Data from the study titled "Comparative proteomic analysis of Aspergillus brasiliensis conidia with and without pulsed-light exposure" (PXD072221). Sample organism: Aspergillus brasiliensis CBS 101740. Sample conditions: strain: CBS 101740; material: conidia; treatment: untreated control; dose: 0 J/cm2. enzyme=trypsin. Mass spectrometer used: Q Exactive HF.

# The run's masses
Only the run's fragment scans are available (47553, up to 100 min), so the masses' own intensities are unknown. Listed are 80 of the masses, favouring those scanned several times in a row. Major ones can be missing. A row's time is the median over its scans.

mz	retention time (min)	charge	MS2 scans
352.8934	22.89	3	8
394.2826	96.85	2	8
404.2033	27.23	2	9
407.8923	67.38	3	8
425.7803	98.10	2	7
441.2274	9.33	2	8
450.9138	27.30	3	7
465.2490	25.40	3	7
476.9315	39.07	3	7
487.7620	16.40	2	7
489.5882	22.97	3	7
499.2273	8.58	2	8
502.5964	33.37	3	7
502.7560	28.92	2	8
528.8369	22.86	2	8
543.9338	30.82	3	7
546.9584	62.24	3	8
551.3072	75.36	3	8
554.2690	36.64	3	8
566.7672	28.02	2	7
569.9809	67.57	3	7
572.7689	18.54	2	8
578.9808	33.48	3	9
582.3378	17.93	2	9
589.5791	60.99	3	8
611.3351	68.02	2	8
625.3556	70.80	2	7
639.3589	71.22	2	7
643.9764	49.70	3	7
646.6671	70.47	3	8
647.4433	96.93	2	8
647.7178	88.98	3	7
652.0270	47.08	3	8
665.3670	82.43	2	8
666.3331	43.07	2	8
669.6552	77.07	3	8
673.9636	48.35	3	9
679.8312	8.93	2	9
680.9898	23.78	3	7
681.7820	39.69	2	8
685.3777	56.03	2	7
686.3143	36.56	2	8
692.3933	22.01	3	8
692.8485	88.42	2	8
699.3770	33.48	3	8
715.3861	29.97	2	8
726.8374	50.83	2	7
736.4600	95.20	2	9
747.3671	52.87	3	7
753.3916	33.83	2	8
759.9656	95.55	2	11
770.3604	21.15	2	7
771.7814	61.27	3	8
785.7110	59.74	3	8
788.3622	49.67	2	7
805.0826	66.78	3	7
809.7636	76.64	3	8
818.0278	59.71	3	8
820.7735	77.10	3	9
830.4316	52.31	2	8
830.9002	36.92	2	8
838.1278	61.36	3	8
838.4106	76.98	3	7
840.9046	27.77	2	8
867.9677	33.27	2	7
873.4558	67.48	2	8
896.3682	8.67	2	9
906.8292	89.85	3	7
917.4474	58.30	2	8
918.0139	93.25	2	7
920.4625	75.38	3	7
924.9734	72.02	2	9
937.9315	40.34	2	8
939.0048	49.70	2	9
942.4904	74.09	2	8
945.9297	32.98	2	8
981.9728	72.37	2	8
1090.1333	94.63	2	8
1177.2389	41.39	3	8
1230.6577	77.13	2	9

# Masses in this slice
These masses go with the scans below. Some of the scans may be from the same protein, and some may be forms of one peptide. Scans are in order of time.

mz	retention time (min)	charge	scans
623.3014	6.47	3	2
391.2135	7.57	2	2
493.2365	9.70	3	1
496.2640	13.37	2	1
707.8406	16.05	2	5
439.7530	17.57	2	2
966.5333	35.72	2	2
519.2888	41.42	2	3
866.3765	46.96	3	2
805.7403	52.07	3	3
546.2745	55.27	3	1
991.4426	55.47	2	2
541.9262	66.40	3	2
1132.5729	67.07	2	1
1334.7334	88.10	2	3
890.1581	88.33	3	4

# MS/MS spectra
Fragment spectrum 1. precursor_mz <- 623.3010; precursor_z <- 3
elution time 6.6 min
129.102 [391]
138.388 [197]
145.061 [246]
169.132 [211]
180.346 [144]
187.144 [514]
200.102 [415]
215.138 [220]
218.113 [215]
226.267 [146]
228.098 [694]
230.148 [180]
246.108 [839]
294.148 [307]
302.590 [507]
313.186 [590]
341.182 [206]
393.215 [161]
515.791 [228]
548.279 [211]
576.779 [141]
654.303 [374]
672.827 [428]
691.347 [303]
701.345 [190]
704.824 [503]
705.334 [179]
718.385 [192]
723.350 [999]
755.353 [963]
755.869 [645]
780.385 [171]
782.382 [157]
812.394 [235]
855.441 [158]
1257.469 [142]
Identified fragments: y2 at 294.148, y3 at 393.215, y6 at 782.382, y11^2 at 654.303, y12^2 at 704.824, y13^2 at 755.353, b2 at 145.061, b3 at 246.108, y1-H2O at 129.102, y2-CH4SO at 230.148, y6-CH4SO at 718.385, y12-CH4SO^2 at 672.827, y13-CH4SO^2 at 723.350, b3-H2O at 228.098, b4-H2O at 341.182, a3 at 218.113
Sequence: SGTLTTSETAHNM(ox)KVM(ox)K
ID confidence: firm, 99%
From: Elongation factor 2 (ASPBRDRAFT_400991, A0A1L9UWY7)

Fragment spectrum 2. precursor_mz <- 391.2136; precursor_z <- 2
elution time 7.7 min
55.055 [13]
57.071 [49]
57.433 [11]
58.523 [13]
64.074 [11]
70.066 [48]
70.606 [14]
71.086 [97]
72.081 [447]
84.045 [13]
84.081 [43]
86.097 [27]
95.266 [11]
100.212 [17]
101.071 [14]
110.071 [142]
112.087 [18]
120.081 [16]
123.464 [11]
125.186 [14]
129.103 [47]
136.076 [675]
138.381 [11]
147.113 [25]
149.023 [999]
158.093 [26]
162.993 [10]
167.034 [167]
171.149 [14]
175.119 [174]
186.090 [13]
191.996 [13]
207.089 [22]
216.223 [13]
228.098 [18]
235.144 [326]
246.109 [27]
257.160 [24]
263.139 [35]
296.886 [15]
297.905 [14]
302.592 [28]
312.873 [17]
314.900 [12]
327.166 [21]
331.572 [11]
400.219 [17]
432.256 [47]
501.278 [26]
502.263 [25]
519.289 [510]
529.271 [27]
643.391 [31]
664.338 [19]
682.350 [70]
Identified fragments: y1 at 175.119, y4 at 432.256, y5 at 519.289, y6 at 682.350, b2 at 263.139, y1-NH3 at 158.093, y2-NH3 at 257.160, y5-H2O at 501.278, y5-NH3 at 502.263, y6-H2O at 664.338, a2 at 235.144, int SGT-H2O at 228.098, int SGT at 246.109, imm. V at 72.081, imm. R-NH3 at 112.087, imm. Y at 136.076
Sequence: VYSGTVR
ID confidence: firm, 98%
From: Elongation factor 2 (ASPBRDRAFT_400991, A0A1L9UWY7)

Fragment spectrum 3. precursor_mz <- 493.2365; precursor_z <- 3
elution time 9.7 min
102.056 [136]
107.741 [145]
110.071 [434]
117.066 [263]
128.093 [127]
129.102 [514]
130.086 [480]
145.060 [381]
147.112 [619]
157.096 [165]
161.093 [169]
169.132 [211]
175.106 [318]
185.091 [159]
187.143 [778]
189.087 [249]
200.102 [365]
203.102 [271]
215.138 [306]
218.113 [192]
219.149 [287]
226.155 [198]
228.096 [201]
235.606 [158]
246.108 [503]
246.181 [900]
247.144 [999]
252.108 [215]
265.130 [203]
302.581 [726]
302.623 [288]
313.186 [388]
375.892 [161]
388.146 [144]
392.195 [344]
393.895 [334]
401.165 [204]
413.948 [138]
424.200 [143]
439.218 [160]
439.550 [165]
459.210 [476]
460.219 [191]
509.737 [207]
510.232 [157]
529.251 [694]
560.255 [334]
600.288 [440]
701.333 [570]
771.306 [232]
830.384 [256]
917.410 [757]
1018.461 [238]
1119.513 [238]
Relative to scan 1, the neutral mass is about 390.19 Da lighter. Recurring here: scan 1's b2 and b3. Moved by the same mass, divided by the ion's charge: scan 1's y6 to 392.195 (y3 here), y11^2 to 459.210 (y8^2 here), y12^2 to 509.737 (y9^2 here), y13^2 to 560.255 (y10^2 here).
Identified fragments: y1 at 147.112, y3 at 392.195, y4 at 529.251, y4^2 at 265.130, y5 at 600.288, y6 at 701.333, y7 at 830.384, y8 at 917.410, y8^2 at 459.210, y9 at 1018.461, y9^2 at 509.737, y10 at 1119.513, y10^2 at 560.255, b2 at 145.060, b3 at 246.108, y1-H2O at 129.102, y1-NH3 at 130.086, b3-H2O at 228.096, a2 at 117.066, a3 at 218.113, int TS-CO at 161.093, int TT-CO at 175.106, int TT-H2O at 185.091, int TL-CO at 187.143, int TS at 189.087, int TT at 203.102, int TL at 215.138, int HN at 252.108, imm. E at 102.056, imm. H at 110.071
Sequence: SGTLTTSETAHNMK
ID confidence: firm, 99%
From: Elongation factor 2 (ASPBRDRAFT_400991, A0A1L9UWY7)

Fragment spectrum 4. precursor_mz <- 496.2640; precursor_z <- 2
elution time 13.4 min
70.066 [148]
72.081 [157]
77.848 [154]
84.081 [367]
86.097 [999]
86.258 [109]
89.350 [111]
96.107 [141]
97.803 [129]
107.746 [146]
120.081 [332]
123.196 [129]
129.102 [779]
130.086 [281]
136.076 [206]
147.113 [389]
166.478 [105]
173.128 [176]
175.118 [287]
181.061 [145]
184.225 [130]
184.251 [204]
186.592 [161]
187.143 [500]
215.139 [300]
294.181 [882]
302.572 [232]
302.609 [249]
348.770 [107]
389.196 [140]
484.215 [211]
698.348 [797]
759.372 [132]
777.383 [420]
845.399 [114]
Identified fragments: y1 at 147.113, y2 at 294.181, y6 at 777.383, y6^2 at 389.196, b2 at 215.139, b6 at 698.348, b7 at 845.399, y1-H2O at 129.102, y1-NH3 at 130.086, y6-H2O at 759.372, a2 at 187.143, int PRDD at 484.215, imm. P at 70.066, imm. K-NH3 at 84.081, imm. L/I at 86.097, imm. F at 120.081
Sequence: ITPRDDFK
ID confidence: good, 85%
Also possible: something else, speculative, 15%
From: Elongation factor 2 (ASPBRDRAFT_400991, A0A1L9UWY7)

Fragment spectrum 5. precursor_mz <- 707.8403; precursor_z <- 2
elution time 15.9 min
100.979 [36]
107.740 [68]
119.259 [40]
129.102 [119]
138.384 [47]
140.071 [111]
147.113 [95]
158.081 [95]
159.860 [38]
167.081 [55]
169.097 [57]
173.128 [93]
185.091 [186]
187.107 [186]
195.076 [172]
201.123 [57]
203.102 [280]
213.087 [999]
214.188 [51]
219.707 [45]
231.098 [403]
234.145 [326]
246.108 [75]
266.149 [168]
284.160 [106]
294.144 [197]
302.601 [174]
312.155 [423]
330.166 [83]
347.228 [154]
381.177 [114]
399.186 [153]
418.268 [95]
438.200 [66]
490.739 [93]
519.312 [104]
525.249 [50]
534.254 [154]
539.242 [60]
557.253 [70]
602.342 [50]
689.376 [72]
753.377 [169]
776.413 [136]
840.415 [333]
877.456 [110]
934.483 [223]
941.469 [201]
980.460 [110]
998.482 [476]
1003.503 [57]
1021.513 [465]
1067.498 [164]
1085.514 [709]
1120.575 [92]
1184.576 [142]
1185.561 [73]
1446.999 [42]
Identified fragments: y1 at 147.113, y2 at 234.145, y3 at 347.228, y4 at 418.268, y5 at 519.312, y7 at 753.377, y8 at 840.415, y9 at 941.469, y10 at 998.482, y11 at 1085.514, y12 at 1184.576, b2 at 231.098, b3 at 330.166, y1-H2O at 129.102, y8-CH4SO at 776.413, y9-CH4SO at 877.456, y10-CH4SO at 934.483, y10-H2O at 980.460, y10-H2O^2 at 490.739, y11-CH4SO at 1021.513, y11-H2O at 1067.498, y11-H2O^2 at 534.254, b2-H2O at 213.087, b3-H2O at 312.155, b4-H2O at 399.186, b6-H2O at 557.253, a2 at 203.102, int VS-H2O at 169.097, int TV-CO at 173.128, int VS at 187.107, int TV at 201.123, int SGT at 246.108
Sequence: ETVSGTSSM(ox)TALSK
ID confidence: firm, 99%
From: Elongation factor 2 (ASPBRDRAFT_400991, A0A1L9UWY7)

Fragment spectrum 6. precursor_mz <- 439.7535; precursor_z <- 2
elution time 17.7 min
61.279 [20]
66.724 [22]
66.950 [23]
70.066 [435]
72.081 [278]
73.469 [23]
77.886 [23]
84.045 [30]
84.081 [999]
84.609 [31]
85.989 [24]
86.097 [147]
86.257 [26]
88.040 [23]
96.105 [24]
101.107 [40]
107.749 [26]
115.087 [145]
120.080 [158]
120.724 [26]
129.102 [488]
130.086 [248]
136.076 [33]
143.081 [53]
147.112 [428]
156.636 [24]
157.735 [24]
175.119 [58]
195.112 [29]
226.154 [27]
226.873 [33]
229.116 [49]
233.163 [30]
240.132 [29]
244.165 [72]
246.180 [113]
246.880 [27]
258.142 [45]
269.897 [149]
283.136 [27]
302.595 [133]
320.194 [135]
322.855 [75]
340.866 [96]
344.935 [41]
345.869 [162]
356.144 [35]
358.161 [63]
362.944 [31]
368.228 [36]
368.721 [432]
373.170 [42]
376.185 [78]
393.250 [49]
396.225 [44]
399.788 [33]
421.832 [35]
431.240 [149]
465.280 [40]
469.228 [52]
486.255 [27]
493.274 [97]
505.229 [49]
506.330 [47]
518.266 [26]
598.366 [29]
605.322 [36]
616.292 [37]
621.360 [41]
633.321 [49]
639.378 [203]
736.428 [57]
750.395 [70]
Identified fragments: y1 at 147.112, y2 at 246.180, y3 at 393.250, y4 at 506.330, y5 at 621.360, y6 at 750.395, b2 at 258.142, b3 at 373.170, b4 at 486.255, b5 at 633.321, y1-H2O at 129.102, y1-NH3 at 130.086, b2-H2O at 240.132, b3-NH3 at 356.144, b4-NH3 at 469.228, b5-NH3 at 616.292, a1 at 101.107, a5 at 605.322, p-NH3^2 at 431.240, int EDL at 358.161, int DLF at 376.185, int EDLF at 505.229, imm. V at 72.081, imm. E-H2O at 84.045, imm. K-NH3 at 84.081, imm. L/I at 86.097, imm. D at 88.040, imm. F at 120.080
Sequence: KEDLFVK
ID confidence: firm, 99%
From: Elongation factor 2 (ASPBRDRAFT_400991, A0A1L9UWY7)

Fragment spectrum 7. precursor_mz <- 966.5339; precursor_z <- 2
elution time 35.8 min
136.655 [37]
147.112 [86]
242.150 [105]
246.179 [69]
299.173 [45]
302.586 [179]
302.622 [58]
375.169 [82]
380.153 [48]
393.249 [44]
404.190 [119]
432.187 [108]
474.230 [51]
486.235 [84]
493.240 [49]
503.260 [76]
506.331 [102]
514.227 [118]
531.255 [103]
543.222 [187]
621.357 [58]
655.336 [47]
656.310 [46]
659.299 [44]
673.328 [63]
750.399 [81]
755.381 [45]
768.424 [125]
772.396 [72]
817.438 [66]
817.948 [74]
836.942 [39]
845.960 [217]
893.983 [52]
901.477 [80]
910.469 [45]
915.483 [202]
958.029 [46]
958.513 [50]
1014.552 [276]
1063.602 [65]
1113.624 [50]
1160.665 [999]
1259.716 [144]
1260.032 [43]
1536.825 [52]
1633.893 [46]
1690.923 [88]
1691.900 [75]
Relative to scan 6, this peptide measures about 1053.56 Da heavier. Shared peaks include scan 6's y1, y2, y3, y4, y5 and y6.
Identified fragments: y1 at 147.112, y2 at 246.179, y3 at 393.249, y4 at 506.331, y5 at 621.357, y6 at 750.399, y9 at 1063.602, y10 at 1160.665, y11 at 1259.716, y13 at 1536.825, y14 at 1633.893, y14^2 at 817.438, y15 at 1690.923, y15^2 at 845.960, b2 at 242.150, b3 at 299.173, b6 at 673.328, b7 at 772.396, y15-H2O^2 at 836.942, y16-NH3^2 at 901.477, b5-NH3 at 493.240, b6-NH3 at 656.310, b7-NH3 at 755.381, p-NH3^2 at 958.029, int GPNY at 432.187, int PNYV at 474.230, int PGKKED at 655.336
Sequence: IQGPNYVPGKKEDLFVK
ID confidence: firm, 99%
From: Elongation factor 2 (ASPBRDRAFT_400991, A0A1L9UWY7)

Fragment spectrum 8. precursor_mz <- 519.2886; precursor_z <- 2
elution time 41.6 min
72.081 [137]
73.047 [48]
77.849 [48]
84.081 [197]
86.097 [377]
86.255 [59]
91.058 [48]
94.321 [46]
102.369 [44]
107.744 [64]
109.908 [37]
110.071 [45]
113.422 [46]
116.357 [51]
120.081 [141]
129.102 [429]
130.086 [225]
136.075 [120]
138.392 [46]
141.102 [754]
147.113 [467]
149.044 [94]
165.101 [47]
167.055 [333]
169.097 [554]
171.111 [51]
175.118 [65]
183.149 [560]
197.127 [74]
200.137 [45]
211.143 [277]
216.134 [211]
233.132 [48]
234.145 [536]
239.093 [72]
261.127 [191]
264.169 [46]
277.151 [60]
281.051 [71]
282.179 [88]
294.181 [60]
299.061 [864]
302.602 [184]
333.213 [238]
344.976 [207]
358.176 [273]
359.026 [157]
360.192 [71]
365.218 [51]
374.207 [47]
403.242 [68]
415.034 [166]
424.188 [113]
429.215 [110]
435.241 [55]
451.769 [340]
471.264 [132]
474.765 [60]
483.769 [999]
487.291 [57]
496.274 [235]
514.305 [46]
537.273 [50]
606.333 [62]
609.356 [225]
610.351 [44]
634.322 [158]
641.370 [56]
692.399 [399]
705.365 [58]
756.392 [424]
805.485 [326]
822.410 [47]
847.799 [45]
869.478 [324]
Identified fragments: y1 at 147.113, y2 at 234.145, y3 at 333.213, y4 at 496.274, y5 at 609.356, y6 at 756.392, y7 at 869.478, y7^2 at 435.241, y8^2 at 483.769, b2 at 169.097, b3 at 282.179, b4 at 429.215, b6 at 705.365, y1-H2O at 129.102, y1-NH3 at 130.086, y2-H2O at 216.134, y6-CH4SO at 692.399, y7-CH4SO^2 at 403.242, y8-CH4SO^2 at 451.769, y8-H2O^2 at 474.765, b3-H2O at 264.169, b4-CH4SO at 365.218, a2 at 141.102, p-CH4SO^2 at 487.291, int PL-CO at 183.149, int PL at 211.143, int LM(ox)-CO at 233.132, int LM(ox) at 261.127, int LY at 277.151, int PLM(ox) at 358.176, int LM(ox)L at 374.207, int M(ox)LY at 424.188, int PLM(ox)L at 471.264, int LM(ox)LY at 537.273, int PLM(ox)LY at 634.322, imm. V at 72.081, imm. K-NH3 at 84.081, imm. L/I at 86.097, imm. Y at 136.075
Sequence: APLM(ox)LYVSK
ID confidence: firm, 99%
From: Elongation factor 2 (ASPBRDRAFT_400991, A0A1L9UWY7)

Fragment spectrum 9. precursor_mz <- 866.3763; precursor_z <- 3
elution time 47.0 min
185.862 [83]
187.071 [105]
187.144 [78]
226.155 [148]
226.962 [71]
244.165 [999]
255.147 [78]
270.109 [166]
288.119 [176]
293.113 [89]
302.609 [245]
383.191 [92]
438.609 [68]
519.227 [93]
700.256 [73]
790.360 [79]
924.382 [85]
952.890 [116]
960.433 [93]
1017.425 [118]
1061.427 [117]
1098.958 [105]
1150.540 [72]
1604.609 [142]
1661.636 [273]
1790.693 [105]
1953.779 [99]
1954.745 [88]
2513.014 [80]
Identified fragments: y2 at 244.165, y4 at 519.227, y6 at 790.360, y16^2 at 924.382, y17^2 at 952.890, y18^2 at 1017.425, y19^2 at 1098.958, b2 at 187.071, b3 at 288.119, y2-H2O at 226.155, b3-H2O at 270.109, b4-H2O at 383.191, int YE at 293.113
Sequence: GETLYEGPTDDDC(cam)AIGIRDC(cam)DPK
ID confidence: good, 90%
From: Elongation factor 2 (ASPBRDRAFT_400991, A0A1L9UWY7)

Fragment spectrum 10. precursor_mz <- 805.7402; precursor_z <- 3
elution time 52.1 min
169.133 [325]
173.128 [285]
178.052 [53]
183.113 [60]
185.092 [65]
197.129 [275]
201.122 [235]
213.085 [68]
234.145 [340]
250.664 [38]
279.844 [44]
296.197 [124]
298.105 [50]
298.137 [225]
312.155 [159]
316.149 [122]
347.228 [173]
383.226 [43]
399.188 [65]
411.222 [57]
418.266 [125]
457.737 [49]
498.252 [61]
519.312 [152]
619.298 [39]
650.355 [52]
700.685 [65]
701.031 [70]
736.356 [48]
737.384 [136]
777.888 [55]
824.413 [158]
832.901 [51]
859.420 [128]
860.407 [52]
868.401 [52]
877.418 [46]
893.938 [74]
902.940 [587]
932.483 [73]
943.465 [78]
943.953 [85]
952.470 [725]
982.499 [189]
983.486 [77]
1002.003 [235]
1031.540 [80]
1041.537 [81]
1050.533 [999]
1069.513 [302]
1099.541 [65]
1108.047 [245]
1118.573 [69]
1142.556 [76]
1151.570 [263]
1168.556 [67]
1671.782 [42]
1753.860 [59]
Relative to scan 5, the neutral mass is about 1000.53 Da heavier. Shared peaks include that scan's y2, y3, y4 and y5.
Identified fragments: y2 at 234.145, y3 at 347.228, y4 at 418.266, y5 at 519.312, y6 at 650.355, y7 at 737.384, y8 at 824.413, y11 at 1069.513, y15^2 at 777.888, y16^2 at 859.420, y17^2 at 902.940, y18^2 at 952.470, y19^2 at 1002.003, y20^2 at 1050.533, y21^2 at 1108.047, y22^2 at 1151.570, b2 at 201.122, b3 at 316.149, y17-H2O^2 at 893.938, y18-H2O^2 at 943.465, y18-NH3^2 at 943.953, y20-H2O^2 at 1041.537, y21-NH3^2 at 1099.541, y22-H2O^2 at 1142.556, b2-H2O at 183.113, b3-H2O at 298.137, a2 at 173.128, int PV-CO at 169.133, int DP-CO at 185.092, int PV at 197.129, int DP at 213.085, int PVV at 296.197, int DPV at 312.155, int PVVS at 383.226, int SDPV at 399.188, int DPVV at 411.222
Sequence: ISDPVVSYRETVSGTSSMTALSK
ID confidence: firm, 99%
From: Elongation factor 2 (ASPBRDRAFT_400991, A0A1L9UWY7)

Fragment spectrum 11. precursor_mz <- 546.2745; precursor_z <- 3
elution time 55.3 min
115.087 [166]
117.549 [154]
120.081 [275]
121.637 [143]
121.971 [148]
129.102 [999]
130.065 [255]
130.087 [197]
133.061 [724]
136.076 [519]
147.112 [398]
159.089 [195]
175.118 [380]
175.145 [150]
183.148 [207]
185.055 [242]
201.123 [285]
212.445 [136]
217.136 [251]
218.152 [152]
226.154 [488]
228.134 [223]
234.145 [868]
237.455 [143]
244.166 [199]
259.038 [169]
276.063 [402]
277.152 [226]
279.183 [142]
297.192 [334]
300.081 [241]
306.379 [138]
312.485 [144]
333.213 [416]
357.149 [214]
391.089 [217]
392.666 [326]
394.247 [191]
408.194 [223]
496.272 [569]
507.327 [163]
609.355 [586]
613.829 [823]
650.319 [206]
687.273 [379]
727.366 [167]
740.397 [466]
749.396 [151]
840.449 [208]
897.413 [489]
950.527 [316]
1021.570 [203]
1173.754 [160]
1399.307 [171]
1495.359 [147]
Against scan 8, this peptide measures about 599.24 Da heavier. Recurring here: scan 8's y1, y2, y3, y4 and y5.
Identified fragments: y1 at 147.112, y2 at 234.145, y3 at 333.213, y4 at 496.272, y5 at 609.355, y6 at 740.397, y8 at 950.527, y9 at 1021.570, b2 at 276.063, b3 at 391.089, b6 at 687.273, b7^2 at 392.666, b8 at 897.413, y1-H2O at 129.102, y1-NH3 at 130.087, int PKA at 297.192, int MLY at 408.194, int PKAPL at 507.327, imm. Y at 136.076
Sequence: DC(cam)DPKAPLMLYVSK
ID confidence: firm, 99%
From: Elongation factor 2 (ASPBRDRAFT_400991, A0A1L9UWY7)

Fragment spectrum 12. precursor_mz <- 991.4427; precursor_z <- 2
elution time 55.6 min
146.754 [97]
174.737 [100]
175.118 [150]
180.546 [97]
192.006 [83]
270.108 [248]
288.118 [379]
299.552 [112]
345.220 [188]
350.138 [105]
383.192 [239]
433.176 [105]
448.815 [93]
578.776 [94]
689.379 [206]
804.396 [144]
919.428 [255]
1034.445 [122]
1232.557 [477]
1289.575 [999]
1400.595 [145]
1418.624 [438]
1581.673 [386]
Identified fragments: y1 at 175.118, y3 at 345.220, y6 at 689.379, y7 at 804.396, y8 at 919.428, y9 at 1034.445, y11 at 1232.557, y12 at 1289.575, y13 at 1418.624, y14 at 1581.673, b3 at 288.118, y13-H2O at 1400.595, b3-H2O at 270.108, b4-H2O at 383.192
Sequence: GETLYEGPTDDDC(cam)AIGIR
ID confidence: firm, 99%
From: Elongation factor 2 (ASPBRDRAFT_400991, A0A1L9UWY7)

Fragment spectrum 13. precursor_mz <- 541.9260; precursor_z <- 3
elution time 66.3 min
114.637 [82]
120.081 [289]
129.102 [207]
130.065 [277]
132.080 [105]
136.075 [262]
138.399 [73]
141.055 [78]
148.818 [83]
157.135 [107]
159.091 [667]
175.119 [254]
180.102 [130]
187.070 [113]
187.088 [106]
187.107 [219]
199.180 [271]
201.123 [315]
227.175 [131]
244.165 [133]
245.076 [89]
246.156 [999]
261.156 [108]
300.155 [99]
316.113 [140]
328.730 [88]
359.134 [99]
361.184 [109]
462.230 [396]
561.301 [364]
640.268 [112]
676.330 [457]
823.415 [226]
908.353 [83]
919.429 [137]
Identified fragments: y1 at 175.119, y2 at 246.156, y3 at 361.184, y4 at 462.230, y5 at 561.301, y6 at 676.330, y8 at 919.429, b2 at 227.175, a2 at 199.180, int AD at 187.070, int VT at 201.123, int DE at 245.076, int LAD at 300.155, int ADE at 316.113, int GWD at 359.134, imm. Y at 136.075, imm. W at 159.091
Sequence: LLADEYGWDVTDAR
ID confidence: firm, 99%
From: Elongation factor 2 (ASPBRDRAFT_400991, A0A1L9UWY7)

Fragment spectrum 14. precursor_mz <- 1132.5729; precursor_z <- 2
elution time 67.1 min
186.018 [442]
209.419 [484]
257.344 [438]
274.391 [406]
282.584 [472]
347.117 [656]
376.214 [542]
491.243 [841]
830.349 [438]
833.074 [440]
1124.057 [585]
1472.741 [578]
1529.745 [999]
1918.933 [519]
Identified fragments: y3 at 376.214, y4 at 491.243, y14 at 1472.741, p-NH3^2 at 1124.057
Sequence: KIWC(cam)FGPDTTGANLLVDQTK
ID confidence: tentative, 60%
Also possible: something else, tentative, 40%
From: Elongation factor 2 (ASPBRDRAFT_400991, A0A1L9UWY7), if the peptide is right

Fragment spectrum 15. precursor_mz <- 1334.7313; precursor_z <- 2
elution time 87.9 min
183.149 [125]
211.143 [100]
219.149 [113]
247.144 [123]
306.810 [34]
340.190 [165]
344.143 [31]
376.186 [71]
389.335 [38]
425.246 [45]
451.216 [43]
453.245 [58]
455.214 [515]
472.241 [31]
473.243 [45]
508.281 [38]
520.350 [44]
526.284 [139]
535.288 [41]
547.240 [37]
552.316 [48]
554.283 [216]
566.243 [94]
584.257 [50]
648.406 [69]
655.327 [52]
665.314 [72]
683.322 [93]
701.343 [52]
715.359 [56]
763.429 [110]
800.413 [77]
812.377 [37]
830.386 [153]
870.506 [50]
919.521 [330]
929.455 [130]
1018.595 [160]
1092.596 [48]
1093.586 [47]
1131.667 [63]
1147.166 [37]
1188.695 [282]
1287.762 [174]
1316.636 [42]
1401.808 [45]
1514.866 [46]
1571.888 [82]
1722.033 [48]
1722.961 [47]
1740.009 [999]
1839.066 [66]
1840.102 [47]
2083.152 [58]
Identified fragments: y4 at 520.350, y5 at 648.406, y6 at 763.429, y8 at 919.521, y9 at 1018.595, y10 at 1131.667, y11 at 1188.695, y12 at 1287.762, y14 at 1514.866, y15 at 1571.888, y17 at 1740.009, y17^2 at 870.506, y18 at 1839.066, y20 at 2083.152, y22^2 at 1147.166, b2 at 247.144, b3 at 376.186, b4 at 473.243, b6 at 715.359, b7 at 830.386, b8 at 929.455, y17-NH3 at 1722.961, b7-H2O at 812.377, a2 at 219.149, int PI-CO at 183.149, int PI at 211.143, int EDV at 344.143, int PAGNI at 453.245, int PIED at 455.214, int PAGNIV at 552.316, int PIEDV at 554.283
Sequence: FVEPIEDVPAGNIVGLVGVDQFLLK
ID confidence: firm, 99%
From: Elongation factor 2 (ASPBRDRAFT_400991, A0A1L9UWY7)

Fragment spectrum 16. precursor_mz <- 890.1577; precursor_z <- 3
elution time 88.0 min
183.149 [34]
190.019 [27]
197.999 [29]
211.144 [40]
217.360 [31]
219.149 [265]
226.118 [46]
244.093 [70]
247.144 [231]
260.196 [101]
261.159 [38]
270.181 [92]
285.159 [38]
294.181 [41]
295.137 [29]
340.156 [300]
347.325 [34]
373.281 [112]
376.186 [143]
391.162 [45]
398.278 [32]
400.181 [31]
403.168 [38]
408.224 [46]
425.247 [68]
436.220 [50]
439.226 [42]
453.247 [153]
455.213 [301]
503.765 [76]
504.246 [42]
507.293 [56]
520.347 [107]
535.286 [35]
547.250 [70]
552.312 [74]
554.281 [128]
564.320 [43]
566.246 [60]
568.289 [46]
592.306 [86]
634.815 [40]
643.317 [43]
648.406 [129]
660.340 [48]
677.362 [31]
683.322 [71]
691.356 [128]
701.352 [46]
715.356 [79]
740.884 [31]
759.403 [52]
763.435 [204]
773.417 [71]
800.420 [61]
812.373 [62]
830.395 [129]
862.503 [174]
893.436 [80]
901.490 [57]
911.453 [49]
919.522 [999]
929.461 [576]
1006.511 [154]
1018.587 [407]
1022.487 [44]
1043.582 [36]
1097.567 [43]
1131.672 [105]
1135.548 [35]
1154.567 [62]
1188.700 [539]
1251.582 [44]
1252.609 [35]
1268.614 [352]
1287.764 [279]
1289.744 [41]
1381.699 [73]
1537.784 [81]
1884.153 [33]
Same neutral mass as scan 15, in a different charge state and at about the same time. The peaks in common include scan 15's y4, y5, y6, y8, y9, y10, y11 and y12.
Identified fragments: y2 at 260.196, y3 at 373.281, y4 at 520.347, y5 at 648.406, y6 at 763.435, y7 at 862.503, y8 at 919.522, y9 at 1018.587, y10 at 1131.672, y11 at 1188.700, y12 at 1287.764, b2 at 247.144, b3 at 376.186, b6 at 715.356, b7 at 830.395, b8 at 929.461, b11 at 1154.567, b12 at 1268.614, b13 at 1381.699, b15 at 1537.784, b7-H2O at 812.373, b8-H2O at 911.453, b12-NH3 at 1251.582, a2 at 219.149, int PI-CO at 183.149, int PI at 211.144, int PAG at 226.118, int DQ at 244.093, int FL at 261.159, int IVG at 270.181, int DQF at 391.162, int GVDQ at 400.181, int PAGNI at 453.247, int PIED at 455.213, int DQFL at 504.246, int PAGNIV at 552.312, int PIEDV at 554.281
Sequence: FVEPIEDVPAGNIVGLVGVDQFLLK
ID confidence: firm, 99%
From: Elongation factor 2 (ASPBRDRAFT_400991, A0A1L9UWY7)

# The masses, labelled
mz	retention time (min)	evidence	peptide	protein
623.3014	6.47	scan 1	SGTLTTSETAHNM(ox)KVM(ox)K	Elongation factor 2 (A0A1L9UWY7)
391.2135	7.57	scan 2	VYSGTVR	Elongation factor 2 (A0A1L9UWY7)
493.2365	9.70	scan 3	SGTLTTSETAHNMK	Elongation factor 2 (A0A1L9UWY7)
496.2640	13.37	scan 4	ITPRDDFK	Elongation factor 2 (A0A1L9UWY7)
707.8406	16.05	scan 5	ETVSGTSSM(ox)TALSK	Elongation factor 2 (A0A1L9UWY7)
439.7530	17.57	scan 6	KEDLFVK	Elongation factor 2 (A0A1L9UWY7)
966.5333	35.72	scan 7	IQGPNYVPGKKEDLFVK	Elongation factor 2 (A0A1L9UWY7)
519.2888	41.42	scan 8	APLM(ox)LYVSK	Elongation factor 2 (A0A1L9UWY7)
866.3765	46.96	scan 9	GETLYEGPTDDDC(cam)AIGIRDC(cam)DPK	Elongation factor 2 (A0A1L9UWY7)
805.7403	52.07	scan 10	ISDPVVSYRETVSGTSSMTALSK	Elongation factor 2 (A0A1L9UWY7)
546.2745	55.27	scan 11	DC(cam)DPKAPLMLYVSK	Elongation factor 2 (A0A1L9UWY7)
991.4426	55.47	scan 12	GETLYEGPTDDDC(cam)AIGIR	Elongation factor 2 (A0A1L9UWY7)
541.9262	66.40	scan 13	LLADEYGWDVTDAR	Elongation factor 2 (A0A1L9UWY7)
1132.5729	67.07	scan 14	KIWC(cam)FGPDTTGANLLVDQTK (uncertain)	Elongation factor 2 (A0A1L9UWY7), if the peptide is right
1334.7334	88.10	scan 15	FVEPIEDVPAGNIVGLVGVDQFLLK	Elongation factor 2 (A0A1L9UWY7)
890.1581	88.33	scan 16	FVEPIEDVPAGNIVGLVGVDQFLLK	Elongation factor 2 (A0A1L9UWY7)

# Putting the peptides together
- Scans 1, 2, 3, 4, 5, 6, 7, 8, 9, 10, 11, 12, 13, 15 and 16: 14 peptides of Elongation factor 2 (ASPBRDRAFT_400991, A0A1L9UWY7). These scans cover residues 342-373, 389-395, 402-418, 430-471, 545-567, 595-602 and 607-620 of its 832 residues. Scan 14 may belong here too.